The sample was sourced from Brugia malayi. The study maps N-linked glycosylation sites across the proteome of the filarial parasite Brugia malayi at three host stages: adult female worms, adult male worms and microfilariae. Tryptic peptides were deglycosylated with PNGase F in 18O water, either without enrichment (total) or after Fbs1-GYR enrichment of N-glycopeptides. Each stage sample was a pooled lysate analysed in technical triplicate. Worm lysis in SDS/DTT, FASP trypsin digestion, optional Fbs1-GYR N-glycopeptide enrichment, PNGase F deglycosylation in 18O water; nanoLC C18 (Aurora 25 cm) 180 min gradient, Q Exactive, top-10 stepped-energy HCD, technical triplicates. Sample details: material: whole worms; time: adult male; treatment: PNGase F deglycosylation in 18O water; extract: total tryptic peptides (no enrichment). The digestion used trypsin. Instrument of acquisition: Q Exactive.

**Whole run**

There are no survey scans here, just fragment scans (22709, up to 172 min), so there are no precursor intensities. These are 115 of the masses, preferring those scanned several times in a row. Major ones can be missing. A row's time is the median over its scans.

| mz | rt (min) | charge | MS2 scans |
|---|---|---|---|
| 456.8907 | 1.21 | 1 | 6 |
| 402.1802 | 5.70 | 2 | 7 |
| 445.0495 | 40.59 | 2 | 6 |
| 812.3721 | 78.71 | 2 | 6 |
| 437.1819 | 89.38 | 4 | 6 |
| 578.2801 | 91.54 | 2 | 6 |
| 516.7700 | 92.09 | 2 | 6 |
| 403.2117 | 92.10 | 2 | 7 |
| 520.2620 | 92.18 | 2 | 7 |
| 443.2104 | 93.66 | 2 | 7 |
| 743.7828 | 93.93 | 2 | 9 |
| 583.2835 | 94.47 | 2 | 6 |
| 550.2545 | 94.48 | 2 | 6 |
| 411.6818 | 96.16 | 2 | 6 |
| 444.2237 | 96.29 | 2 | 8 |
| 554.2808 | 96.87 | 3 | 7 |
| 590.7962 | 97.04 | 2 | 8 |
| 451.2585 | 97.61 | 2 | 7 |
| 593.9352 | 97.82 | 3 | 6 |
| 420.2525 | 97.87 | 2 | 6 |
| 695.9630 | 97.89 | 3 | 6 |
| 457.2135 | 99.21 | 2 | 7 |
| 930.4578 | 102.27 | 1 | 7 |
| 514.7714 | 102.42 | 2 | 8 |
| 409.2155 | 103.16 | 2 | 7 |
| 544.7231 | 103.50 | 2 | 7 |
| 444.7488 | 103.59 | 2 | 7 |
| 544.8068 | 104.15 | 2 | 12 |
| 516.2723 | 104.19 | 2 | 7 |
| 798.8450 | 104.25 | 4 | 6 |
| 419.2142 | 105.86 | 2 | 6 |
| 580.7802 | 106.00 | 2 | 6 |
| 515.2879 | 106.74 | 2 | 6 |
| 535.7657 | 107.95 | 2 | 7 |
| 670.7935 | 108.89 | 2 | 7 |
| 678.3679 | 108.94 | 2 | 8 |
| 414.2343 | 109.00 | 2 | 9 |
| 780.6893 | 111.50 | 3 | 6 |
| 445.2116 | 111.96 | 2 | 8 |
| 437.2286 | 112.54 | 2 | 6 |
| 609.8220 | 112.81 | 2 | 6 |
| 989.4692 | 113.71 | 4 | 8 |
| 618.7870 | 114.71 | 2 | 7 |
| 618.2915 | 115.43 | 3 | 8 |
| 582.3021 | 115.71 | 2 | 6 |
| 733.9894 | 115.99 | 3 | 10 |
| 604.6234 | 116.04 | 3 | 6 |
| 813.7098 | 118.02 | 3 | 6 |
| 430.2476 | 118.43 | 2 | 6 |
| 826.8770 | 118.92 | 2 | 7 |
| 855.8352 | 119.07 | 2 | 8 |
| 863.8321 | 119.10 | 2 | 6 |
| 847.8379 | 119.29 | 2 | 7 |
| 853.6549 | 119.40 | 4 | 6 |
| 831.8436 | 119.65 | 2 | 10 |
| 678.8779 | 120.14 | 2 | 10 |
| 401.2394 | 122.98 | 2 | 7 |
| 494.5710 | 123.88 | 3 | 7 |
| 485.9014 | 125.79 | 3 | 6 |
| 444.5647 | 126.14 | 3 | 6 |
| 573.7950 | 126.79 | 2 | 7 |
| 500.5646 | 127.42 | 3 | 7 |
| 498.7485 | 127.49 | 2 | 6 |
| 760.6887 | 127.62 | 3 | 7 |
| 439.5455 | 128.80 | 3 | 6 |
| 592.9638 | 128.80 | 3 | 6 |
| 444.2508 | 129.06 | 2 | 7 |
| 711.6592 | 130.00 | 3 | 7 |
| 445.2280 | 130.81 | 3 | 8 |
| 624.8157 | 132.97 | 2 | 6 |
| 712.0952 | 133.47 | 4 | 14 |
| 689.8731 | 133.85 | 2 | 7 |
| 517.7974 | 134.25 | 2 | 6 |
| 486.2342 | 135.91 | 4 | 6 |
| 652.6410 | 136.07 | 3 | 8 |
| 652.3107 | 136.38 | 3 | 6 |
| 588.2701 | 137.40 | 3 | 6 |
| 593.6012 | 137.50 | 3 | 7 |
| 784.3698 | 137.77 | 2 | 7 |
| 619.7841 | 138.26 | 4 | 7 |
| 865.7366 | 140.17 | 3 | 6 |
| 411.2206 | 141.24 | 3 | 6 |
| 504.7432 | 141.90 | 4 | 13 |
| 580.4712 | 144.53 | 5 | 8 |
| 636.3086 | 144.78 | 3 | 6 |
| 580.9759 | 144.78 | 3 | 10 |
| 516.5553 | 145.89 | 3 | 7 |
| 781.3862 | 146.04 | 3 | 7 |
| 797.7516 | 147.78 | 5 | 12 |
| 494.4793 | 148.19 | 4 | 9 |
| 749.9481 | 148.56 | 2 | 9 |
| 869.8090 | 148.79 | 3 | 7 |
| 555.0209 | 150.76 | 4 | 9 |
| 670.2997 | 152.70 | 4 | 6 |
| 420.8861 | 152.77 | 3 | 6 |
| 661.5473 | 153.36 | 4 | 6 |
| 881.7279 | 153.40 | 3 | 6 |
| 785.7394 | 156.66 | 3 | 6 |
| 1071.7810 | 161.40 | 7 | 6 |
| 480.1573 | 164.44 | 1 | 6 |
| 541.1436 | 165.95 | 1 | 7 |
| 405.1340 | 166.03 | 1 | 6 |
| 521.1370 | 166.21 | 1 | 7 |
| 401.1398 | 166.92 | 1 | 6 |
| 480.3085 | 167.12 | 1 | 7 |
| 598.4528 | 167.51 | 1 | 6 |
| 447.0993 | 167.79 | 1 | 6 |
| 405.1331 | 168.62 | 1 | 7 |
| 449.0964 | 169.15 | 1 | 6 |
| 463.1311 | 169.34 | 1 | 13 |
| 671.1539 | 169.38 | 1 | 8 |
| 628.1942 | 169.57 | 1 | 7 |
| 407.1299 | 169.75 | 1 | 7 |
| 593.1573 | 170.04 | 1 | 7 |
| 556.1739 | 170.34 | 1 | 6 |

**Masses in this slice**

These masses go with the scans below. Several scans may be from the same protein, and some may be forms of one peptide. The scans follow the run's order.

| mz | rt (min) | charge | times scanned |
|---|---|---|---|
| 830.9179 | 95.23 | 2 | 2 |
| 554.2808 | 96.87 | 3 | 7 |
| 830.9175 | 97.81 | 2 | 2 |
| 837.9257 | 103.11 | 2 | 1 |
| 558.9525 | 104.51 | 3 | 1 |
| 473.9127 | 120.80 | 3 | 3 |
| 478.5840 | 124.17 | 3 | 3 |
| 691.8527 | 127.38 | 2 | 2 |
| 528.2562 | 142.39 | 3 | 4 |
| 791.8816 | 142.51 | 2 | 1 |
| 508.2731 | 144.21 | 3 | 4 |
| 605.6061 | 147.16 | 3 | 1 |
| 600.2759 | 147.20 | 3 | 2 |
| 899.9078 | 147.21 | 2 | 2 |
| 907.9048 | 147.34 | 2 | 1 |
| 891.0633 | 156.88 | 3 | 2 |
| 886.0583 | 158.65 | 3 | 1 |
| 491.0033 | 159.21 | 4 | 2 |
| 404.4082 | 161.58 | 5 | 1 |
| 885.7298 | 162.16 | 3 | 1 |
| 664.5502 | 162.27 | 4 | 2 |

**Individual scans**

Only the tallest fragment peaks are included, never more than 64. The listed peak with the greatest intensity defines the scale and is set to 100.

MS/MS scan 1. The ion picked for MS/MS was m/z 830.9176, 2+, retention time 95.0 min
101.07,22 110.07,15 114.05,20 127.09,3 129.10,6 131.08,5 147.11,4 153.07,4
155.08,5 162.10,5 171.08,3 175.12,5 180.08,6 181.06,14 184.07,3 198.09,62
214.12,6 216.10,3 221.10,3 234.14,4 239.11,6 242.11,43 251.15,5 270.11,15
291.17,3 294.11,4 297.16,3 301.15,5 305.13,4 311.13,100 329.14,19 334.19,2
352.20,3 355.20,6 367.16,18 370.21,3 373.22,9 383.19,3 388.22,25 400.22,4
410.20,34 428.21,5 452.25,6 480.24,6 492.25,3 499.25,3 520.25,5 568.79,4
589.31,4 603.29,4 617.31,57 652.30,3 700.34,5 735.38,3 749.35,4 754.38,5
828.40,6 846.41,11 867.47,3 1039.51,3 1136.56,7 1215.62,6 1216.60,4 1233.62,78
Proposed peptide: (ac)-AQSVPPGDIHTQPGSK
Probability: 98%
Source protein: a variant or close relative of Major sperm protein (A0A5S6PMP6)
Ions assigned: b3-H2O 311.13 | y12 1233.62 | QS-H2O internal 198.09 | y12^2 617.31 | b2 242.11 | b4-H2O 410.20 | y4 388.22 | immonium Q 101.07 | b1 114.05 | b3 329.14 | PPGD internal 367.16 | PGD internal 270.11 | immonium H 110.07 | y11 1136.56 | y1-H2O 129.10 | PPGDI internal 480.24 | y12-H2O 1215.62 | HT internal 239.11 | a2 214.12 | PGDIH internal 520.25 | y7 754.38 | IH internal 251.15 | a3 301.15 | b4 428.21 | PG internal 155.08 | y1 147.11 | y2 234.14 | b15-NH3^2 749.35 | y11^2 568.79 | y12-NH3 1216.60 | a4 400.22 | y8 867.47 | y10 1039.51 | y3 291.17 | y5-NH3 499.25 | QS internal 216.10 | PG-CO internal 127.09 | PGDI internal 383.19 | y4-H2O 370.21 | HT-H2O internal 221.10 | IHT internal 352.20 | IHT-H2O internal 334.19

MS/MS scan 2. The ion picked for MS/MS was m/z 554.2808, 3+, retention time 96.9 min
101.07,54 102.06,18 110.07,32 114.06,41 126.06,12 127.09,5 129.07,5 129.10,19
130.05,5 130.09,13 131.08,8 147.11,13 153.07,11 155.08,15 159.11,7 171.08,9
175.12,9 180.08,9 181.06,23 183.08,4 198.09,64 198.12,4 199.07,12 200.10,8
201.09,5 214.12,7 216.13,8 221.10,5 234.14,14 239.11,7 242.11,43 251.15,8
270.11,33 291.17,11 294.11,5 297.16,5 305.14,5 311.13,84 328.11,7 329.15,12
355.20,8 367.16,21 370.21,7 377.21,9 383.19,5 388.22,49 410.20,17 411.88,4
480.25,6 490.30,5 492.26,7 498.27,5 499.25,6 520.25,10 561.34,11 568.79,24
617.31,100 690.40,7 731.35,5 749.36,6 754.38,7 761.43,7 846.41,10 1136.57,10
The same neutral mass as scan 1, at another charge, but 2 min later. Shared peaks include scan 1's b3, y1, y2, y3, y4, y7, y11 and y11^2.
Proposed peptide: (ac)-AQSVPPGDIHTQPGSK
Probability: 99%
Source protein: a variant or close relative of Major sperm protein (A0A5S6PMP6)
Ions assigned: b3-H2O 311.13 | immonium Q 101.07 | y4 388.22 | b2 242.11 | b1 114.06 | PGD internal 270.11 | immonium H 110.07 | y11^2 568.79 | PPGD internal 367.16 | y1-H2O 129.10 | b4-H2O 410.20 | PG internal 155.08 | y2 234.14 | y1 147.11 | y1-NH3 130.09 | b3 329.15 | y3 291.17 | PGDIH internal 520.25 | y11 1136.57 | y2-H2O 216.13 | IH internal 251.15 | a2 214.12 | HT internal 239.11 | y4-H2O 370.21 | y7 754.38 | y5-NH3 499.25 | PPGDI internal 480.25 | b15-NH3^2 749.36 | PG-CO internal 127.09 | PGDI internal 383.19 | HT-H2O internal 221.10 | y5-H2O 498.27

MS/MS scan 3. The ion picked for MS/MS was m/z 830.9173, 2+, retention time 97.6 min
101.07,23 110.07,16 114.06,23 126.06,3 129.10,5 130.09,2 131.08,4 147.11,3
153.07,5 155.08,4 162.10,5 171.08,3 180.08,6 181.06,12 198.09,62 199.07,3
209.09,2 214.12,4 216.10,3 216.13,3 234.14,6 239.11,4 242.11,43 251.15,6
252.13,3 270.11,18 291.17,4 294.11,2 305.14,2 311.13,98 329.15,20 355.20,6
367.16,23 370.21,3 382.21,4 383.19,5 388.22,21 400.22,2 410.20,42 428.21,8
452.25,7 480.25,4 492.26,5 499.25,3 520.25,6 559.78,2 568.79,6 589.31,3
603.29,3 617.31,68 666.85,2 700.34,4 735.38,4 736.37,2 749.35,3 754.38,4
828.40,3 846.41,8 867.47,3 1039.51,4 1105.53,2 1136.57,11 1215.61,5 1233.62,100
The same neutral mass as scan 2, at another charge. The peaks in common include that scan's b3, y1, y2, y3, y4, y7, y11 and y11^2.
Proposed peptide: (ac)-AQSVPPGDIHTQPGSK
Probability: 98%
Source protein: a variant or close relative of Major sperm protein (A0A5S6PMP6)
Ions assigned: y12 1233.62 | b3-H2O 311.13 | QS-H2O internal 198.09 | b2 242.11 | b4-H2O 410.20 | immonium Q 101.07 | b1 114.06 | PPGD internal 367.16 | y4 388.22 | b3 329.15 | PGD internal 270.11 | immonium H 110.07 | y11 1136.57 | b4 428.21 | IH internal 251.15 | y2 234.14 | PGDIH internal 520.25 | y11^2 568.79 | PGDI internal 383.19 | y1-H2O 129.10 | y12-H2O 1215.61 | HT internal 239.11 | PG internal 155.08 | a2 214.12 | y3 291.17 | PPGDI internal 480.25 | y7 754.38 | y10 1039.51 | QS internal 216.10 | y5-NH3 499.25 | y2-H2O 216.13 | PPG internal 252.13 | y8 867.47 | b15-NH3^2 749.35 | y1 147.11 | y4-H2O 370.21 | a4 400.22 | y7-H2O 736.37 | y13^2 666.85 | y1-NH3 130.09 | y11-H2O^2 559.78

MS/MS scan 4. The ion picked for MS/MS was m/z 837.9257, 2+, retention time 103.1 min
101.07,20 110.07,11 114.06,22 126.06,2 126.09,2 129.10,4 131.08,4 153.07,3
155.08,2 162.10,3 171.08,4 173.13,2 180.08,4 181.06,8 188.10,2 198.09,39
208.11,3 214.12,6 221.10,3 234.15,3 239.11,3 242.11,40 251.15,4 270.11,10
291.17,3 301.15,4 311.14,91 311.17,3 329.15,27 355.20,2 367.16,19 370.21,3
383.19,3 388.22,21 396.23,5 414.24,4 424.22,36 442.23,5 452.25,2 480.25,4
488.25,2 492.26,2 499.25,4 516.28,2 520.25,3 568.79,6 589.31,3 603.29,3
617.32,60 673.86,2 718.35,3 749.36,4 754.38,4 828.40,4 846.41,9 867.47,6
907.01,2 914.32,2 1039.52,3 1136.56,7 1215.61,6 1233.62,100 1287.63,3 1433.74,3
Proposed peptide: (ac)-AQSIPPGDIHTQPGSK
Probability: 98%
Source protein: Major sperm protein (A0A5S6PMP6)
Ions assigned: y12 1233.62 | b3-H2O 311.14 | b2 242.11 | b4-H2O 424.22 | b3 329.15 | b1 114.06 | y4 388.22 | immonium Q 101.07 | PPGD internal 367.16 | immonium H 110.07 | PGD internal 270.11 | y11 1136.56 | y11^2 568.79 | y12-H2O 1215.61 | a2 214.12 | y8 867.47 | b4 442.23 | y1-H2O 129.10 | PPGDI internal 480.25 | a4 414.24 | y7 754.38 | a3 301.15 | IH internal 251.15 | y5-NH3 499.25 | y3 291.17 | PGDIH internal 520.25 | PGDI internal 383.19 | y10 1039.52 | y2 234.15 | HT-H2O internal 221.10 | b12 1287.63 | y14 1433.74 | y4-H2O 370.21 | HT internal 239.11 | y5 516.28 | PG internal 155.08 | y13^2 673.86

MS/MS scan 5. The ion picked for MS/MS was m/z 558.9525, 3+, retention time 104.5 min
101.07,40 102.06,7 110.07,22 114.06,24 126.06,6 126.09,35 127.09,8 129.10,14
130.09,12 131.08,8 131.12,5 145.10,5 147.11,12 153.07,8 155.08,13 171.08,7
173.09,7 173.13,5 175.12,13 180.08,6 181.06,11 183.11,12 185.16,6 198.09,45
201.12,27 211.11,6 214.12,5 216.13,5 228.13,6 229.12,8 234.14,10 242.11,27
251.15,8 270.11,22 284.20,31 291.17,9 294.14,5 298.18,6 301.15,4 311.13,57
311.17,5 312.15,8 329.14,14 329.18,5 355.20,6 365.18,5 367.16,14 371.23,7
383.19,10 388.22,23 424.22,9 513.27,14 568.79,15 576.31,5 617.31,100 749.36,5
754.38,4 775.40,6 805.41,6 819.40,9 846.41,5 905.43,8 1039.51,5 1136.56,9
The same neutral mass as scan 4, at another charge. Recurring here: scan 4's b2, b3, y2, y3, y4, y7, y11 and y11^2.
Proposed peptide: (ac)-AQSIPPGDIHTQPGSK
Probability: 99%
Source protein: Major sperm protein (A0A5S6PMP6)
Ions assigned: b3-H2O 311.13 | immonium Q 101.07 | b2 242.11 | SI internal 201.12 | b1 114.06 | y4 388.22 | PGD internal 270.11 | immonium H 110.07 | y11^2 568.79 | PPGD internal 367.16 | b3 329.14 | y1-H2O 129.10 | PG internal 155.08 | y1-NH3 130.09 | y1 147.11 | SI-H2O internal 183.11 | PGDI internal 383.19 | y2 234.14 | y3 291.17 | b4-H2O 424.22 | y11 1136.56 | PG-CO internal 127.09 | IH internal 251.15 | DI internal 229.12 | SIP internal 298.18 | y2-H2O 216.13 | a2 214.12 | SI-CO internal 173.13 | QSI internal 329.18 | QSI-H2O internal 311.17 | y7 754.38 | a3 301.15

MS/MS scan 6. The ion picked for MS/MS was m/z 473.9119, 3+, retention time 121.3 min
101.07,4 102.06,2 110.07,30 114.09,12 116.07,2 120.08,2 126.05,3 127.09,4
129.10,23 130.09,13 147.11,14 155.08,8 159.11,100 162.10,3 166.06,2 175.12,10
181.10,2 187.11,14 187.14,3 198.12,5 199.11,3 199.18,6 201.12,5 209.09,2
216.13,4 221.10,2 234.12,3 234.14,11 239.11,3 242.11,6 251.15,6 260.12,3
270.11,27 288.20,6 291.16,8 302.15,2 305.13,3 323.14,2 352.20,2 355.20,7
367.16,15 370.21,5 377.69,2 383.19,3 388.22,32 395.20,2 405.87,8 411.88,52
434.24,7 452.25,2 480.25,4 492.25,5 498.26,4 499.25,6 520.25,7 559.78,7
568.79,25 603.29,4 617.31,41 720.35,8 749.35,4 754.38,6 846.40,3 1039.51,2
Against scan 3, this peptide measures about 241.11 Da lighter. The peaks in common include scan 3's y1, y2, y3, y4, y7, y10 and y11^2. Shifted by that mass: scan 3's b4 to 187.11 (b2 here).
Proposed peptide: SVPPGDIHTQPGSK
Probability: 99%
Source protein: a variant or close relative of Major sperm protein (A0A5S6PMP6)
Ions assigned: a2 159.11 | y12^3 411.88 | y12^2 617.31 | y4 388.22 | immonium H 110.07 | PGD internal 270.11 | y11^2 568.79 | y1-H2O 129.10 | PPGD internal 367.16 | b2 187.11 | y1 147.11 | y1-NH3 130.09 | y2 234.14 | PG internal 155.08 | y3 291.16 | y8^2 434.24 | PGDIH internal 520.25 | y11-H2O^2 559.78 | IH internal 251.15 | y7 754.38 | PGS internal 242.11 | y5-NH3 499.25 | y4-H2O 370.21 | PPGDI internal 480.25 | y5-H2O 498.26 | immonium Q 101.07 | y2-H2O 216.13 | PG-CO internal 127.09 | HT internal 239.11 | PGDI internal 383.19 | y7^2 377.69 | HT-H2O internal 221.10 | y10 1039.51 | IHT internal 352.20

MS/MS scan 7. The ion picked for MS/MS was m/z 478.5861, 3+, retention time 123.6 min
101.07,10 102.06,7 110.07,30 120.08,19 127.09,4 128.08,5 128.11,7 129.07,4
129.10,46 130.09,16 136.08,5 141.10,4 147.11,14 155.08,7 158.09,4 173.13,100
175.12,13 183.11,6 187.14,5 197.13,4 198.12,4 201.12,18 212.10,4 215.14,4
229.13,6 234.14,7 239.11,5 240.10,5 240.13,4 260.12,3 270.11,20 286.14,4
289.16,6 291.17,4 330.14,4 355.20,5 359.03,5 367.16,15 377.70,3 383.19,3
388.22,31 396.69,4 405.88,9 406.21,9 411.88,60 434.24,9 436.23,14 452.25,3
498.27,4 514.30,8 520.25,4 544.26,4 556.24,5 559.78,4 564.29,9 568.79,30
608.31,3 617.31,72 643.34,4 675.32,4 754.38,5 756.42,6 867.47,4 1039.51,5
Relative to scan 5, this peptide measures about 241.10 Da lighter. The peaks in common include that scan's y1, y2, y3, y4, y7 and y11^2.
Proposed peptide: SIPPGDIHTQPGSK
Probability: 99%
Source protein: Major sperm protein (A0A5S6PMP6)
Ions assigned: a2 173.13 | y12^3 411.88 | y1-H2O 129.10 | y4 388.22 | y11^2 568.79 | immonium H 110.07 | PGD internal 270.11 | b2 201.12 | y1-NH3 130.09 | PPGD internal 367.16 | y1 147.11 | immonium Q 101.07 | y8^2 434.24 | PG internal 155.08 | y2 234.14 | b2-H2O 183.11 | y10 1039.51 | y7 754.38 | HT internal 239.11 | y8 867.47 | GDI internal 286.14 | y5-H2O 498.27 | y11-H2O^2 559.78 | PG-CO internal 127.09 | y3 291.17 | PGDI internal 383.19 | y12-H2O^2 608.31 | b5 452.25 | y7^2 377.70

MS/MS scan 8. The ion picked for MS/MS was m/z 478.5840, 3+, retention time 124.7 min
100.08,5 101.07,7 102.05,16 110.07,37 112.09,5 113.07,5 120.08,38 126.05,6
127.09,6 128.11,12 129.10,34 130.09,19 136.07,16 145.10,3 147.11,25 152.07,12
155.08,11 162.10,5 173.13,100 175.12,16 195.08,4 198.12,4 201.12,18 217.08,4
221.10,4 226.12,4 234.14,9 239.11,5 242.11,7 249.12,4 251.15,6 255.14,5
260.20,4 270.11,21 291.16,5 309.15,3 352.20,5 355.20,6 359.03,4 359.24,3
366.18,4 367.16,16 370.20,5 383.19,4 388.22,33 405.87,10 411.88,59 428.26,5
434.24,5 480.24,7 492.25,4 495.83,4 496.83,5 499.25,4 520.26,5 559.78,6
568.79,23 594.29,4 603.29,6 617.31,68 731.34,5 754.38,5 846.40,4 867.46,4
The same precursor as scan 7. Shared peaks include scan 7's y2, y3, y4, y7, y8, y8^2, y11^2 and y12^3.
Proposed peptide: SIPPGDIHTQPGSK
Probability: 99%
Source protein: Major sperm protein (A0A5S6PMP6)
Ions assigned: a2 173.13 | y12^2 617.31 | y12^3 411.88 | immonium H 110.07 | y1-H2O 129.10 | y4 388.22 | y1 147.11 | y11^2 568.79 | PGD internal 270.11 | y1-NH3 130.09 | b2 201.12 | PPGD internal 367.16 | PG internal 155.08 | y2 234.14 | PPGDI internal 480.24 | immonium Q 101.07 | PGS internal 242.11 | IH internal 251.15 | y11-H2O^2 559.78 | PG-CO internal 127.09 | y10^2 520.26 | y8^2 434.24 | y4-H2O 370.20 | HT internal 239.11 | y3 291.16 | IHT internal 352.20 | y7 754.38 | HT-H2O internal 221.10 | y5-NH3 499.25 | y8 867.46 | DIH internal 366.18 | QP-CO internal 198.12 | QP internal 226.12 | PGDI internal 383.19

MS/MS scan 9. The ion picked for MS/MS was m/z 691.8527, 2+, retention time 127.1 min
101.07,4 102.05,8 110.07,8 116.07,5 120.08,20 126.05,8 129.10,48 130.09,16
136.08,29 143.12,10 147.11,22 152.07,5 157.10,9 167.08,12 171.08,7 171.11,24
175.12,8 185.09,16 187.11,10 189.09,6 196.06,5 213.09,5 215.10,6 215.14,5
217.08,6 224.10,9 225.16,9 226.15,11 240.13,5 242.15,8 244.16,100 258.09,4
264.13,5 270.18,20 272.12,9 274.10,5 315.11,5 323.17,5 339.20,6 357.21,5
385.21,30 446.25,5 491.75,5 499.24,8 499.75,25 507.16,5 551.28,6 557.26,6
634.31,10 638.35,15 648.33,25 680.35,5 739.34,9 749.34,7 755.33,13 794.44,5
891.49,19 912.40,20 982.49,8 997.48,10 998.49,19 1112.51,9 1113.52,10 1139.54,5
Proposed peptide: LGVDP(ox)PC(cam)GVLDPK
Probability: 35%
Lower-ranked matches: LGVDPP(ox)C(cam)GVLDPK (35%); none of these (30%)
Same sequence; the site is what is uncertain.
Source protein: Major sperm protein (A0A5S6PMP6), if the peptide is right
Ions assigned, assuming the first: y2 244.16 | y1-H2O 129.10 | b4 385.21 | y9^2 499.75 | b2 171.11 | y1 147.11 | b3 270.18 | y9 998.49 | y1-NH3 130.09 | b7 755.33 | y2-H2O 226.15 | y10 1113.52 | a2 143.12 | GVD internal 272.12 | y10^2 557.26 | b11 1139.54 | PC(cam)G internal 315.11 | a4 357.21

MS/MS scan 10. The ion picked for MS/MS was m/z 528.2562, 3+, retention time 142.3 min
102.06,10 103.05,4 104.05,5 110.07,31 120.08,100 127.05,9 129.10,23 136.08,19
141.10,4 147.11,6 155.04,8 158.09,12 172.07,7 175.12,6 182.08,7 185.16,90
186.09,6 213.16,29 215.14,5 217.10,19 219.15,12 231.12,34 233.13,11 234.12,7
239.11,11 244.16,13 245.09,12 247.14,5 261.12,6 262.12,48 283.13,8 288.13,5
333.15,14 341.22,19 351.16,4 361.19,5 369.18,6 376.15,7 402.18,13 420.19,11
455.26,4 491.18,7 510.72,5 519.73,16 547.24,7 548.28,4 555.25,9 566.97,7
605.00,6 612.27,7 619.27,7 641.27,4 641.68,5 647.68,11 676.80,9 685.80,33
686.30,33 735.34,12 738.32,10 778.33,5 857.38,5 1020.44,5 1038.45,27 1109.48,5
Proposed peptide: IVFNAPYDDKHTY
Probability: 99%
Source protein: Major sperm protein (A0A5S6PMP6)
Ions assigned: immonium F 120.08 | a2 185.16 | FN internal 262.12 | y11^2 13C 686.30 | y11^2 685.80 | immonium H 110.07 | b2 213.16 | y8 1038.45 | immonium Y 136.08 | y8^2 519.73 | FNA internal 333.15 | y3-H2O 402.18 | VF-CO internal 219.15 | NA-CO internal 158.09 | y12^2 735.34 | PY-CO internal 233.13 | y3 420.19 | HT internal 239.11 | y9^2 555.25 | y11-H2O^2 676.80 | y2 283.13 | FN-CO internal 234.12 | PYD internal 376.15 | y10^2 612.27 | PYDDK internal 619.27 | PYDD internal 491.18 | y1 182.08 | NA internal 186.09 | PY internal 261.12 | VFN internal 361.19 | y8-H2O 1020.44 | y9 1109.48 | y8-H2O^2 510.72 | VF internal 247.14 | y6 778.33 | y4 548.28

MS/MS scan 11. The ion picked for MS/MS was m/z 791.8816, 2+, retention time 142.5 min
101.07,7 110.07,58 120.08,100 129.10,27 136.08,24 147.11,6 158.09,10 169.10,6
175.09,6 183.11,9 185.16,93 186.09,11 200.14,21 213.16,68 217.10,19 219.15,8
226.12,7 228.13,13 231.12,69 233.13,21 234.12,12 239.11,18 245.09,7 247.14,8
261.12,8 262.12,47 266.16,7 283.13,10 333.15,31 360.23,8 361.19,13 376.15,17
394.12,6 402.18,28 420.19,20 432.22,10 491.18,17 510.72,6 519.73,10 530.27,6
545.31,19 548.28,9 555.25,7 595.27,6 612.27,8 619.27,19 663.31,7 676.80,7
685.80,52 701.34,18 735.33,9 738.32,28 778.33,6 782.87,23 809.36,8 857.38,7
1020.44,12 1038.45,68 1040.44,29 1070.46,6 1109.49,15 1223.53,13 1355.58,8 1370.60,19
Same neutral mass as scan 10, at another charge and at about the same time. The peaks in common include scan 10's y6, y8, y8^2, y9, y9^2, y10^2, y11^2 and y12^2.
Proposed peptide: IVFNAPYDDKHTY
Probability: 99%
Source protein: Major sperm protein (A0A5S6PMP6)
Ions assigned: immonium F 120.08 | a2 185.16 | y8 1038.45 | b2 213.16 | immonium H 110.07 | y11^2 685.80 | FN internal 262.12 | FNA internal 333.15 | y3-H2O 402.18 | immonium Y 136.08 | prec-H2O^2 782.87 | PY-CO internal 233.13 | y3 420.19 | PYDDK internal 619.27 | b5 545.31 | y11 1370.60 | b12^2 701.34 | HT internal 239.11 | PYDD internal 491.18 | PYD internal 376.15 | y9 1109.49 | y10 1223.53 | VFN internal 361.19 | y8-H2O 1020.44 | FN-CO internal 234.12 | NA internal 186.09 | NA-CO internal 158.09 | y2 283.13 | VFNA internal 432.22 | y8^2 519.73 | y12^2 735.33 | y4 548.28 | VF internal 247.14 | y10^2 612.27 | VF-CO internal 219.15 | PY internal 261.12 | b3 360.23 | y11-H2O^2 676.80 | KH internal 266.16 | y9^2 555.25 | y5 663.31 | YDD internal 394.12 | AP internal 169.10 | y4-H2O 530.27 | y6 778.33 | y8-H2O^2 510.72

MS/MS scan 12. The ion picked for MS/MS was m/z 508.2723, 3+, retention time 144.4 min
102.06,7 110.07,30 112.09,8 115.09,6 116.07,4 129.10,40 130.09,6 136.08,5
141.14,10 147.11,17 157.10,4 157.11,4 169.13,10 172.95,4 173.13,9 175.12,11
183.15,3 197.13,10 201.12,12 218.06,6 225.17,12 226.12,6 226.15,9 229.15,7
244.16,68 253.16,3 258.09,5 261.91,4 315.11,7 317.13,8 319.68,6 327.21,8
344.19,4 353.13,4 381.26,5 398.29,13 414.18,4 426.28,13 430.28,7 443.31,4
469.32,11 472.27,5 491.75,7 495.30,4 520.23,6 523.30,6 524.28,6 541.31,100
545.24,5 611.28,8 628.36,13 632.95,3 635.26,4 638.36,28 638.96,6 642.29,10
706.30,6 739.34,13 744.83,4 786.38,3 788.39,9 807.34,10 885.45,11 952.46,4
Proposed peptide: RLGVDPPC(cam)GVLDPK
Probability: 99%
Source protein: Major sperm protein (A0A5S6PMP6)
Ions assigned: b5 541.31 | y2 244.16 | y1-H2O 129.10 | b6 638.36 | y1 147.11 | a4 398.29 | b4 426.28 | y6 628.36 | y8 885.45 | PC(cam)GVLD internal 642.29 | y7 788.39 | y2-H2O 226.15 | b3 327.21 | immonium R-NH3 112.09 | C(cam)GV internal 317.13 | y9^2 491.75 | PC(cam)G internal 315.11 | y1-NH3 130.09 | b6^2 319.68 | b5-NH3 524.28 | b5-H2O 523.30 | C(cam)G internal 218.06 | PC(cam) internal 258.09 | y4 472.27 | b9 952.46 | GV internal 157.10 | PC(cam)GV internal 414.18 | b2-NH3 253.16

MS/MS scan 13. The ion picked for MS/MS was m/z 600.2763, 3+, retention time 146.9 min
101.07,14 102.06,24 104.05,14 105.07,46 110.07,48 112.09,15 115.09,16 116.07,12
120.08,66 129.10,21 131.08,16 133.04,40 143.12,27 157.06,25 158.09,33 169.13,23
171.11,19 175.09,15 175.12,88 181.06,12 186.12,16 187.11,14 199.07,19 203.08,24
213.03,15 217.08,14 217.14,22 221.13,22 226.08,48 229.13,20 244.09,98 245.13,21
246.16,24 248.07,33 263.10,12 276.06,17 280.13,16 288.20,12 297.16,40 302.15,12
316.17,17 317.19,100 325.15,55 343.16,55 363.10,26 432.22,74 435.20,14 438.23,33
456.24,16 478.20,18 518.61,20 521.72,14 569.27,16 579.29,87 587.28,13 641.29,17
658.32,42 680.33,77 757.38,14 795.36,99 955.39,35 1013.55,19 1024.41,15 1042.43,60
Proposed peptide: ENVLMAVSC(cam)DTFDAAR
Probability: 99%
Source protein: a variant or close relative of Major sperm protein (A0A5S6PMP6)
Ions assigned: y3 317.19 | y7 795.36 | b2 244.09 | y1 175.12 | y5 579.29 | y6 680.33 | y4 432.22 | immonium F 120.08 | y9 1042.43 | b3 343.16 | b3-H2O 325.15 | b2-H2O 226.08 | b6 658.32 | immonium C(cam) 133.04 | y8 955.39 | SC(cam) internal 248.07 | y1-NH3 158.09 | b4-H2O 438.23 | AV-CO internal 143.12 | SC(cam)D internal 363.10 | a1 102.06 | MA internal 203.08 | y2 246.16 | LM-CO internal 217.14 | LM internal 245.13 | y2-NH3 229.13 | AV internal 171.11 | DT-H2O internal 199.07 | y8^2 478.20 | LMA internal 316.17 | b6-NH3 641.29 | C(cam)D internal 276.06 | b5-H2O 569.27 | b4 456.24 | MA-CO internal 175.09 | y9-H2O 1024.41 | immonium R-NH3 112.09 | y9^2 521.72 | b7 757.38 | VS internal 187.11 | immonium M 104.05 | DT internal 217.08 | b5 587.28 | FD internal 263.10 | MAV internal 302.15

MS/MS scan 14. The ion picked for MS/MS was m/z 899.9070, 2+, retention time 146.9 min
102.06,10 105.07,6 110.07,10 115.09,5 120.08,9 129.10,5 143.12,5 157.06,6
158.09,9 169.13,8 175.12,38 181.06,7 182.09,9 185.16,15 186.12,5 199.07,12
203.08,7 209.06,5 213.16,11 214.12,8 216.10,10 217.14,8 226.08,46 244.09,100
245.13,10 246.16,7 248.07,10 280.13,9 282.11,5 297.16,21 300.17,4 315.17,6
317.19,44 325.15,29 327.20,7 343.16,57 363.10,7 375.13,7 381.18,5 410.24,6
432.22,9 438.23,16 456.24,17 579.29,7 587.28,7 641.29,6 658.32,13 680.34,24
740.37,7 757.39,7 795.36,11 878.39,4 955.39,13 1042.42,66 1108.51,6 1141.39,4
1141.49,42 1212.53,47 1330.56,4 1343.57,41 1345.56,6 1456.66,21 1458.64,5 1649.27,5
The same neutral mass as scan 13, at another charge and at about the same time. Recurring here: that scan's y2, y3, y4, y5, y6, y7, y8 and y9.
Proposed peptide: ENVLMAVSC(cam)DTFDAAR
Probability: 99%
Source protein: a variant or close relative of Major sperm protein (A0A5S6PMP6)
Ions assigned: b2 244.09 | y9 1042.42 | b3 343.16 | y11 1212.53 | b2-H2O 226.08 | y3 317.19 | y10 1141.49 | y12 1343.57 | y1 175.12 | b3-H2O 325.15 | y6 680.34 | y13 1456.66 | b4 456.24 | b4-H2O 438.23 | VL-CO internal 185.16 | y8 955.39 | b6 658.32 | y7 795.36 | VL internal 213.16 | LM internal 245.13 | a2 216.10 | a1 102.06 | SC(cam) internal 248.07 | y4 432.22 | y1-NH3 158.09 | immonium F 120.08 | LM-CO internal 217.14 | NV internal 214.12 | NVL internal 327.20 | MA internal 203.08 | SC(cam)D internal 363.10 | b7 757.39 | y2 246.16 | b5 587.28 | y5 579.29 | b7-NH3 740.37 | b6-NH3 641.29 | a3 315.17 | NV-CO internal 186.12 | y3-NH3 300.17

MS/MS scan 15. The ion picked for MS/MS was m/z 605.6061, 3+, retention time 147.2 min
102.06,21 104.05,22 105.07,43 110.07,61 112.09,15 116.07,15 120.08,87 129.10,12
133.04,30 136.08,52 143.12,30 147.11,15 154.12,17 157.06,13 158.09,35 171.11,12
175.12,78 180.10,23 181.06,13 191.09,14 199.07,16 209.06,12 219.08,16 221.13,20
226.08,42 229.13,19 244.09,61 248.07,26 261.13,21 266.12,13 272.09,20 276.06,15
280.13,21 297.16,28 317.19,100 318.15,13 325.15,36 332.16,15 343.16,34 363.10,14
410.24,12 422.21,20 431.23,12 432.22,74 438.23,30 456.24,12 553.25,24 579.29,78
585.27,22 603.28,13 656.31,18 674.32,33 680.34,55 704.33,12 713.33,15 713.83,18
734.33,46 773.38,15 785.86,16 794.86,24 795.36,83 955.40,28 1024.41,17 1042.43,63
Against scan 13, the neutral mass is about 15.99 Da heavier. Recurring here: scan 13's y1, y3, y4, y5, y6, y7, y8 and y9. Shifted by that mass: that scan's b5 to 603.28, b6 to 674.32, b7 to 773.38.
Proposed peptide: ENVLM(ox)AVSC(cam)DTFDAAR
Probability: 99%
Source protein: a variant or close relative of Major sperm protein (A0A5S6PMP6)
Ions assigned: y3 317.19 | immonium F 120.08 | y7 795.36 | y5 579.29 | y1 175.12 | y4 432.22 | y9 1042.43 | b2 244.09 | y6 680.34 | b2-H2O 226.08 | b3-H2O 325.15 | y1-NH3 158.09 | b3 343.16 | b6 674.32 | AV-CO internal 143.12 | b4-H2O 438.23 | immonium C(cam) 133.04 | y8 955.40 | SC(cam) internal 248.07 | b5-H2O 585.27 | immonium M 104.05 | a1 102.06 | LM(ox) internal 261.13 | y2-NH3 229.13 | b6-H2O 656.31 | y9-H2O 1024.41 | M(ox)A internal 219.08 | b7 773.38 | C(cam)D internal 276.06 | LM(ox)A internal 332.16 | immonium R-NH3 112.09 | M(ox)A-CO internal 191.09 | SC(cam)D internal 363.10 | M(ox)AV internal 318.15 | b5 603.28 | b4 456.24 | AV internal 171.11 | VLM(ox)A internal 431.23

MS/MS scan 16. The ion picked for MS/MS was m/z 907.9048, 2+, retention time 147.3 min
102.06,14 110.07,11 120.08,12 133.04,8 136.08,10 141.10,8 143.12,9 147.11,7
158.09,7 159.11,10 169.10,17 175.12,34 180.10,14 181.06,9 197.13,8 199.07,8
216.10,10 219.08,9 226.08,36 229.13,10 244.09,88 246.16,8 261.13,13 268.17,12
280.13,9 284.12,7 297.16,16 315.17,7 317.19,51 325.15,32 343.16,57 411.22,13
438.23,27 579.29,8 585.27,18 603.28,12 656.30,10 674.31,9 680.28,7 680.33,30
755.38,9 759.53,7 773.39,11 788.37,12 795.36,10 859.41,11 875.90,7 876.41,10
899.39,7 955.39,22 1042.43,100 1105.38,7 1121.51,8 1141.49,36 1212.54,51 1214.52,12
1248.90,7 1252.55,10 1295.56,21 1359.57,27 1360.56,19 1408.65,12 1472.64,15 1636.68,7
The same neutral mass as scan 15, at another charge and at about the same time. Recurring here: scan 15's b7, y1, y3, y5, y6, y7, y8 and y9.
Proposed peptide: ENVLM(ox)AVSC(cam)DTFDAAR
Probability: 99%
Source protein: a variant or close relative of Major sperm protein (A0A5S6PMP6)
Ions assigned: y9 1042.43 | b2 244.09 | b3 343.16 | y11 1212.54 | y3 317.19 | y10 1141.49 | b2-H2O 226.08 | y1 175.12 | b3-H2O 325.15 | y6 680.33 | b4-H2O 438.23 | y12 1359.57 | y8 955.39 | y12-CH4SO 1295.56 | b5-H2O 585.27 | y13 1472.64 | a1 102.06 | LM(ox) internal 261.13 | y13-CH4SO 1408.65 | immonium F 120.08 | b5 603.28 | b7 773.39 | b6-H2O 656.30 | y7 795.36 | prec-CH4SO^2 13C 876.41 | a2 216.10 | y2-NH3 229.13 | M(ox)A internal 219.08 | b6 674.31 | b7-H2O 755.38 | immonium C(cam) 133.04 | y5 579.29 | y2 246.16 | y1-NH3 158.09 | a3 315.17 | y12^2 680.28 | prec-NH3^2 899.39 | prec-CH4SO^2 875.90

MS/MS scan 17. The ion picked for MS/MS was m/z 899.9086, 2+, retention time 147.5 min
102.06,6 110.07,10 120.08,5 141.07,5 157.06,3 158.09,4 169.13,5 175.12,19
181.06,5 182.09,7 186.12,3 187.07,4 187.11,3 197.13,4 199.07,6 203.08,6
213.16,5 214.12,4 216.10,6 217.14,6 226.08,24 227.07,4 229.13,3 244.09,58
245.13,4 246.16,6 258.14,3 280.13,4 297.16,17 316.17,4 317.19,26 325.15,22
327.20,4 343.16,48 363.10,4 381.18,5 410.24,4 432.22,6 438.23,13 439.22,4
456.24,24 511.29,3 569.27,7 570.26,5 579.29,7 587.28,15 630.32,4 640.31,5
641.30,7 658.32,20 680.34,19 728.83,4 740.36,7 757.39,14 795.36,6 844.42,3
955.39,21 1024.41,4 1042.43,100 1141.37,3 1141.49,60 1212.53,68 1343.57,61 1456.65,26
The same precursor as scan 14. The peaks in common include that scan's y6, y7, y8, y9, y10, y11, y12 and y13.
Proposed peptide: ENVLMAVSC(cam)DTFDAAR
Probability: 99%
Source protein: a variant or close relative of Major sperm protein (A0A5S6PMP6)
Ions assigned: y9 1042.43 | y11 1212.53 | y12 1343.57 | y10 1141.49 | b2 244.09 | b3 343.16 | y13 1456.65 | y3 317.19 | b2-H2O 226.08 | b4 456.24 | b3-H2O 325.15 | y8 955.39 | b6 658.32 | y6 680.34 | y1 175.12 | b5 587.28 | b7 757.39 | b4-H2O 438.23 | b5-H2O 569.27 | b7-NH3 740.36 | b6-NH3 641.30 | y5 579.29 | y7 795.36 | y4 432.22 | MA internal 203.08 | a2 216.10 | y2 246.16 | LM-CO internal 217.14 | a1 102.06 | b6-H2O 640.31 | immonium F 120.08 | b5-NH3 570.26 | VL internal 213.16 | y13^2 728.83 | LMA internal 316.17 | SC(cam)D internal 363.10 | y1-NH3 158.09 | y9-H2O 1024.41 | LM internal 245.13 | b2-NH3 227.07 | DA internal 187.07 | NV internal 214.12 | NVL internal 327.20 | b4-NH3 439.22 | a6 630.32 | b8 844.42 | AVS internal 258.14 | NV-CO internal 186.12 | VS internal 187.11 | y2-NH3 229.13

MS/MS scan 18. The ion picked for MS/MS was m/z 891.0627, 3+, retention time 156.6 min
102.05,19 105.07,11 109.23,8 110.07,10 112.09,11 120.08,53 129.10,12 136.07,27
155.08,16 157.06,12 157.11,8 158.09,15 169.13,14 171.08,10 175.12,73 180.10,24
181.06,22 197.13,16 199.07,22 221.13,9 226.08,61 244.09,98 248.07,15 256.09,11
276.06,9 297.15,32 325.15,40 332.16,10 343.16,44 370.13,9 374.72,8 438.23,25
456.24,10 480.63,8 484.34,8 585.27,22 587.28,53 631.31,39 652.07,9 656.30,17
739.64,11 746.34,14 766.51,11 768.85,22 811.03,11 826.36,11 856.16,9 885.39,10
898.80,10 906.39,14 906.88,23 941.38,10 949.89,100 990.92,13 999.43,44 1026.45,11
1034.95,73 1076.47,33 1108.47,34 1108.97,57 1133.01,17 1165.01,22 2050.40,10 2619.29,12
Against scan 15, the neutral mass is about 856.37 Da heavier. Recurring here: that scan's b2, b3, b4 and y1.
Proposed peptide: ENVLM(ox)AVSC(cam)DTFDAAREDINNDR
Probability: 99%
Source protein: a variant or close relative of Major sperm protein (A0A5S6PMP6)
Ions assigned: y16^2 949.89 | b2 244.09 | y18^2 1034.95 | y1 175.12 | b2-H2O 226.08 | y19^2 13C 1108.97 | immonium F 120.08 | y10^2 587.28 | b3 343.16 | y17^2 999.43 | b3-H2O 325.15 | y5 631.31 | y19^2 1108.47 | y19-CH4SO^2 1076.47 | b4-H2O 438.23 | b5-H2O 585.27 | y13^2 768.85 | y20^2 1165.01 | a1 102.05 | b6-H2O 656.30 | y20-CH4SO^2 1133.01 | SC(cam) internal 248.07 | y1-NH3 158.09 | y15^2 906.39 | y6 746.34 | y17-NH3^2 990.92 | y14^2 826.36 | immonium R-NH3 112.09 | y16-NH3^2 941.38 | b4 456.24 | prec-NH3^3 885.39 | LM(ox)A internal 332.16 | C(cam)D internal 276.06 | y1-H2O 157.11

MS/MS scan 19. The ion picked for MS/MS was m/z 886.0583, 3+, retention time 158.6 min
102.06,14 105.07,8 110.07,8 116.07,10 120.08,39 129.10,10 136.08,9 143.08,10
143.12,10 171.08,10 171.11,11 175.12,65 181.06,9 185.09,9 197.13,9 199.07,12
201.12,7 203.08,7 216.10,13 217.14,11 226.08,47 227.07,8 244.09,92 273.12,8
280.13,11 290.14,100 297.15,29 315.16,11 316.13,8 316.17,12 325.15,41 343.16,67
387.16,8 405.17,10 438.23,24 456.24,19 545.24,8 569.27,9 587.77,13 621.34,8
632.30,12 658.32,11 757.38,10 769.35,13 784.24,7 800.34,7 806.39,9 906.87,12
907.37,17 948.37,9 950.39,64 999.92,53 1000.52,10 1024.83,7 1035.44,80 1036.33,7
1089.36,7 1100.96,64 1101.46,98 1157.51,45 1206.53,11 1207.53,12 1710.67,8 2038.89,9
Against scan 18, the neutral mass is about 15.01 Da lighter. The peaks in common include scan 18's b2, b3, b4 and y1. Moved by the same mass, divided by the ion's charge: that scan's y19^2 to 1100.96, y20^2 to 1157.51.
Proposed peptide: ENVLMAVSC(cam)DTFDAAREDINN(deam)DR
Probability: 98%
Source protein: a variant or close relative of Major sperm protein (A0A5S6PMP6)
Ions assigned: y2 290.14 | b10-H2O 1101.46 | b2 244.09 | y18^2 1035.44 | b3 343.16 | y1 175.12 | y19^2 1100.96 | y16^2 950.39 | y17^2 999.92 | b2-H2O 226.08 | y20^2 1157.51 | b3-H2O 325.15 | immonium F 120.08 | b4-H2O 438.23 | b4 456.24 | y15^2 13C 907.37 | a1 102.06 | y13^2 769.35 | a2 216.10 | y10^2 587.77 | y5 632.30 | y15^2 906.87 | LMA internal 316.17 | a3 315.16 | b6 658.32 | AV internal 171.11 | AV-CO internal 143.12 | y3 405.17 | AA internal 143.08 | b7 757.38 | b5-H2O 569.27 | y2-NH3 273.12 | y3-H2O 387.16 | b2-NH3 227.07 | MA internal 203.08

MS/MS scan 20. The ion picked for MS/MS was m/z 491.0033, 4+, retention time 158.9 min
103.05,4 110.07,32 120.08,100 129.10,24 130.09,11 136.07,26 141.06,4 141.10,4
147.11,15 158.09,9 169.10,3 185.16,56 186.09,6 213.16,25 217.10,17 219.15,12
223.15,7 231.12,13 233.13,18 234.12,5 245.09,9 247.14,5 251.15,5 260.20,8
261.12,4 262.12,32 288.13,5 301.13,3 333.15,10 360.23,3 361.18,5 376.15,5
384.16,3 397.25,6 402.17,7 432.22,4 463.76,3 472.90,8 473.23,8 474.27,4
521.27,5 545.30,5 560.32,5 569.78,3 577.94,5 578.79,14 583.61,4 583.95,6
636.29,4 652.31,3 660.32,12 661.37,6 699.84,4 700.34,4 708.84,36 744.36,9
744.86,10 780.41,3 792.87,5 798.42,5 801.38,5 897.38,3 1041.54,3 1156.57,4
Relative to scan 11, the neutral mass is about 378.24 Da heavier. Shared peaks include that scan's b2, b3 and b5. Moved by the same mass, divided by the ion's charge: scan 11's y2 to 661.37 (y5 here), y3 to 798.42 (y6 here), y5 to 1041.54 (y8 here), y6 to 1156.57 (y9 here), y8^2 to 708.84 (y11^2 here).
Proposed peptide: IVFNAPYDDKHTYHIK
Probability: 99%
Source protein: Major sperm protein (A0A5S6PMP6)
Ions assigned: immonium F 120.08 | a2 185.16 | y11^2 708.84 | immonium H 110.07 | FN internal 262.12 | immonium Y 136.07 | b2 213.16 | y1-H2O 129.10 | PY-CO internal 233.13 | y1 147.11 | y9^2 578.79 | VF-CO internal 219.15 | y10^2 660.32 | y1-NH3 130.09 | FNA internal 333.15 | y12^2 13C 744.86 | y12^2 744.36 | NA-CO internal 158.09 | y2 260.20 | y11^3 13C 473.23 | y11^3 472.90 | HTY internal 402.17 | HI-CO internal 223.15 | NA internal 186.09 | y3 397.25 | y14^3 13C 583.95 | y5 661.37 | y6 798.42 | PYD internal 376.15 | VF internal 247.14 | VFN internal 361.18 | FN-CO internal 234.12 | y8^2 521.27 | y4 560.32 | y13-NH3^2 792.87 | HI internal 251.15 | y13^2 801.38 | b5 545.30 | y14^3 583.61 | b4 474.27 | y9 1156.57 | y11-H2O^2 13C 700.34 | y11-H2O^2 699.84 | VFNA internal 432.22 | PY internal 261.12 | AP-CO internal 141.10 | HTY-H2O internal 384.16 | YH internal 301.13 | y9-H2O^2 569.78 | b3 360.23 | AP internal 169.10 | y8 1041.54 | y6-H2O 780.41 | y7^2 463.76

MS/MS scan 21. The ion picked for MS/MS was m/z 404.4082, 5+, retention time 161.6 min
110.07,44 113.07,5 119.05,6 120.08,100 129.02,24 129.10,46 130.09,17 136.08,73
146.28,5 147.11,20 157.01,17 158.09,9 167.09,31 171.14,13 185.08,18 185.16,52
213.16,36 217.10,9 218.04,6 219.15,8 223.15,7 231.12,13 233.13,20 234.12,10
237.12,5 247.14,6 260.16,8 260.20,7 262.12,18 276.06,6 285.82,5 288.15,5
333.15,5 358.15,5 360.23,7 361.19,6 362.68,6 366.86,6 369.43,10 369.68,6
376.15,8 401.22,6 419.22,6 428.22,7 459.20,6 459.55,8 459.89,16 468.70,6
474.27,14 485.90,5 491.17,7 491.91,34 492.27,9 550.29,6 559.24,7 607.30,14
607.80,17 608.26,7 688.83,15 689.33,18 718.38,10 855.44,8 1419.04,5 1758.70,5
Against scan 20, the neutral mass is about 57.02 Da heavier. Shared peaks include that scan's b2, b3, b4, y1 and y2. Shifted by that mass, divided by the ion's charge: that scan's y5 to 718.38, y6 to 855.44, y7^2 to 492.27, y9^2 to 607.30, y10^2 to 688.83.
Proposed peptide: IVFNAPYDDKHTYH(cam)IK
Probability: 70%
Lower-ranked matches: none of these (30%)
Source protein: Major sperm protein (A0A5S6PMP6), if the peptide is right
Ions assigned: immonium F 120.08 | immonium Y 136.08 | a2 185.16 | y1-H2O 129.10 | immonium H 110.07 | b2 213.16 | y11^3 491.91 | y1 147.11 | FN internal 262.12 | y10^2 13C 689.33 | y1-NH3 130.09 | y9^2 13C 607.80 | y10^2 688.83 | y9^2 607.30 | b4 474.27 | FN-CO internal 234.12 | y5 718.38 | y7^2 492.27 | y6 855.44 | PYD internal 376.15 | VF-CO internal 219.15 | y10^3 459.55 | PYDD internal 491.17 | b3 360.23 | y2 260.20 | y6^2 428.22 | TYH(cam) internal 459.20 | VFN internal 361.19 | y8^3 366.86 | y6-H2O^2 419.22 | VF internal 247.14 | YH(cam) internal 358.15 | y6^3 285.82 | FNA internal 333.15

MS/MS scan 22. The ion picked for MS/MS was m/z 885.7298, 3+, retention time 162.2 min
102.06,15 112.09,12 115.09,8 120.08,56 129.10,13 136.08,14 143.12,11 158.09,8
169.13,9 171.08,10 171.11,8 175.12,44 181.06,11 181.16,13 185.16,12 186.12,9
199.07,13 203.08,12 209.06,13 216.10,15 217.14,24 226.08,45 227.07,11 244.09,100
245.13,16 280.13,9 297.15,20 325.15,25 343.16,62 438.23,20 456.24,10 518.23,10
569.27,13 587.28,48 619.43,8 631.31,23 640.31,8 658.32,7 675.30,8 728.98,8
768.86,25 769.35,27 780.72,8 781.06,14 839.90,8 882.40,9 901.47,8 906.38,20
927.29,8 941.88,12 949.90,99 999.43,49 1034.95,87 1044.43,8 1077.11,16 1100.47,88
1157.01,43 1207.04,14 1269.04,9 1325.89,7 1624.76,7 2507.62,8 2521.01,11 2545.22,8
Compared with scan 19, the neutral mass is about 0.99 Da lighter. The peaks in common include that scan's b2, b3, b4, b6 and y1. Moved by the same mass, divided by the ion's charge: scan 19's y5 to 631.31, y13^2 to 768.86, y15^2 to 906.38, y16^2 to 949.90, y17^2 to 999.43.
Proposed peptide: ENVLMAVSC(cam)DTFDAAREDINNDR
Probability: 99%
Source protein: a variant or close relative of Major sperm protein (A0A5S6PMP6)
Ions assigned: b2 244.09 | y16^2 949.90 | y19^2 1100.47 | y18^2 1034.95 | b3 343.16 | immonium F 120.08 | y17^2 999.43 | b5 587.28 | b2-H2O 226.08 | y1 175.12 | y20^2 1157.01 | y13^2 13C 769.35 | y13^2 768.86 | b3-H2O 325.15 | LM-CO internal 217.14 | y5 631.31 | b4-H2O 438.23 | y15^2 906.38 | LM internal 245.13 | a1 102.06 | a2 216.10 | b5-H2O 569.27 | MA internal 203.08 | immonium R-NH3 112.09 | b2-NH3 227.07 | AV-CO internal 143.12 | b4 456.24 | y4 518.23 | y1-NH3 158.09 | b6-H2O 640.31 | AV internal 171.11 | b6 658.32

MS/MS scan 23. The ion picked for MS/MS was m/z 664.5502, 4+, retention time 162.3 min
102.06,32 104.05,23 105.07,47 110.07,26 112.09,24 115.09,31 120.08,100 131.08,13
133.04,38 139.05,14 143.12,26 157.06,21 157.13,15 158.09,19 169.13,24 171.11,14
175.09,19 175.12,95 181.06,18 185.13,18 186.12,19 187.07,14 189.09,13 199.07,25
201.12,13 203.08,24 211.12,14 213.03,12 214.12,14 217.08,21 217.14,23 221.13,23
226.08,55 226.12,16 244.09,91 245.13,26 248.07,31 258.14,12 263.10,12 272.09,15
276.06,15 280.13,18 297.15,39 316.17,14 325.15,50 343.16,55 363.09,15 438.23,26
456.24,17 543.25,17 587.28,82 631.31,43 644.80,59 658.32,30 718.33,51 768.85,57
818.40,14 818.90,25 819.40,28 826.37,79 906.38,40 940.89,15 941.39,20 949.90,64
The same neutral mass as scan 22, in a different charge state and at about the same time. Recurring here: scan 22's b4, b5, b6, y1, y5, y13^2, y15^2 and y16^2.
Proposed peptide: ENVLMAVSC(cam)DTFDAAREDINNDR
Probability: 99%
Source protein: a variant or close relative of Major sperm protein (A0A5S6PMP6)
Ions assigned: immonium F 120.08 | y1 175.12 | b2 244.09 | b5 587.28 | y14^2 826.37 | y16^2 949.90 | y11^2 644.80 | y13^2 768.85 | b2-H2O 226.08 | b3 343.16 | y12^2 718.33 | b3-H2O 325.15 | y5 631.31 | y15^2 906.38 | immonium C(cam) 133.04 | a1 102.06 | SC(cam) internal 248.07 | b6 658.32 | LM internal 245.13 | b4-H2O 438.23 | AV-CO internal 143.12 | DT-H2O internal 199.07 | immonium R-NH3 112.09 | MA internal 203.08 | LM-CO internal 217.14 | immonium M 104.05 | DT internal 217.08 | y16-NH3^2 941.39 | y1-NH3 158.09 | MA-CO internal 175.09 | NV-CO internal 186.12 | y9-NH3^2 543.25 | b4 456.24 | C(cam)D internal 276.06 | y16-H2O^2 940.89 | SC(cam)D internal 363.09 | AV internal 171.11 | LMA internal 316.17 | DA internal 187.07 | NV internal 214.12 | DT-CO internal 189.09 | FD internal 263.10 | AVS internal 258.14

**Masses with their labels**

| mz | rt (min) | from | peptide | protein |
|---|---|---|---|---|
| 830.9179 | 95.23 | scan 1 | (ac)-AQSVPPGDIHTQPGSK | a variant or close relative of Major sperm protein (A0A5S6PMP6) |
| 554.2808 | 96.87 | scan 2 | (ac)-AQSVPPGDIHTQPGSK | a variant or close relative of Major sperm protein (A0A5S6PMP6) |
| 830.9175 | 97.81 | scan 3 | (ac)-AQSVPPGDIHTQPGSK | a variant or close relative of Major sperm protein (A0A5S6PMP6) |
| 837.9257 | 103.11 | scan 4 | (ac)-AQSIPPGDIHTQPGSK | Major sperm protein (A0A5S6PMP6) |
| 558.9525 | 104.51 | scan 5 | (ac)-AQSIPPGDIHTQPGSK | Major sperm protein (A0A5S6PMP6) |
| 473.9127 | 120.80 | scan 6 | SVPPGDIHTQPGSK | a variant or close relative of Major sperm protein (A0A5S6PMP6) |
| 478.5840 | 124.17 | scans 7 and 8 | SIPPGDIHTQPGSK | Major sperm protein (A0A5S6PMP6) |
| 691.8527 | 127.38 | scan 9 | LGVDP(ox)PC(cam)GVLDPK (only a guess) | Major sperm protein (A0A5S6PMP6), if the peptide is right |
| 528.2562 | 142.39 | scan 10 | IVFNAPYDDKHTY | Major sperm protein (A0A5S6PMP6) |
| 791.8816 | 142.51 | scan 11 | IVFNAPYDDKHTY | Major sperm protein (A0A5S6PMP6) |
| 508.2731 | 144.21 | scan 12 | RLGVDPPC(cam)GVLDPK | Major sperm protein (A0A5S6PMP6) |
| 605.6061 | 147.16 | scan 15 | ENVLM(ox)AVSC(cam)DTFDAAR | a variant or close relative of Major sperm protein (A0A5S6PMP6) |
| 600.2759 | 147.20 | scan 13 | ENVLMAVSC(cam)DTFDAAR | a variant or close relative of Major sperm protein (A0A5S6PMP6) |
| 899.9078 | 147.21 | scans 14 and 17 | ENVLMAVSC(cam)DTFDAAR | a variant or close relative of Major sperm protein (A0A5S6PMP6) |
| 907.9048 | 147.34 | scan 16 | ENVLM(ox)AVSC(cam)DTFDAAR | a variant or close relative of Major sperm protein (A0A5S6PMP6) |
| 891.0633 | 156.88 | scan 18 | ENVLM(ox)AVSC(cam)DTFDAAREDINNDR | a variant or close relative of Major sperm protein (A0A5S6PMP6) |
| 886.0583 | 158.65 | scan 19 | ENVLMAVSC(cam)DTFDAAREDINN(deam)DR | a variant or close relative of Major sperm protein (A0A5S6PMP6) |
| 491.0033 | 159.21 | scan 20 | IVFNAPYDDKHTYHIK | Major sperm protein (A0A5S6PMP6) |
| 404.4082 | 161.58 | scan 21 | IVFNAPYDDKHTYH(cam)IK (uncertain) | Major sperm protein (A0A5S6PMP6), if the peptide is right |
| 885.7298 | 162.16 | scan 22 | ENVLMAVSC(cam)DTFDAAREDINNDR | a variant or close relative of Major sperm protein (A0A5S6PMP6) |
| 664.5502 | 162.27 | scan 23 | ENVLMAVSC(cam)DTFDAAREDINNDR | a variant or close relative of Major sperm protein (A0A5S6PMP6) |

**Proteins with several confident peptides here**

- Scans 1, 2, 3, 4, 5, 6, 7, 8, 10, 11, 12, 13, 14, 15, 16, 17, 18, 19, 20, 22 and 23: 9 peptides of Major sperm protein (A0A5S6PMP6) or of its close relatives. Scans 9 and 21 may belong here too.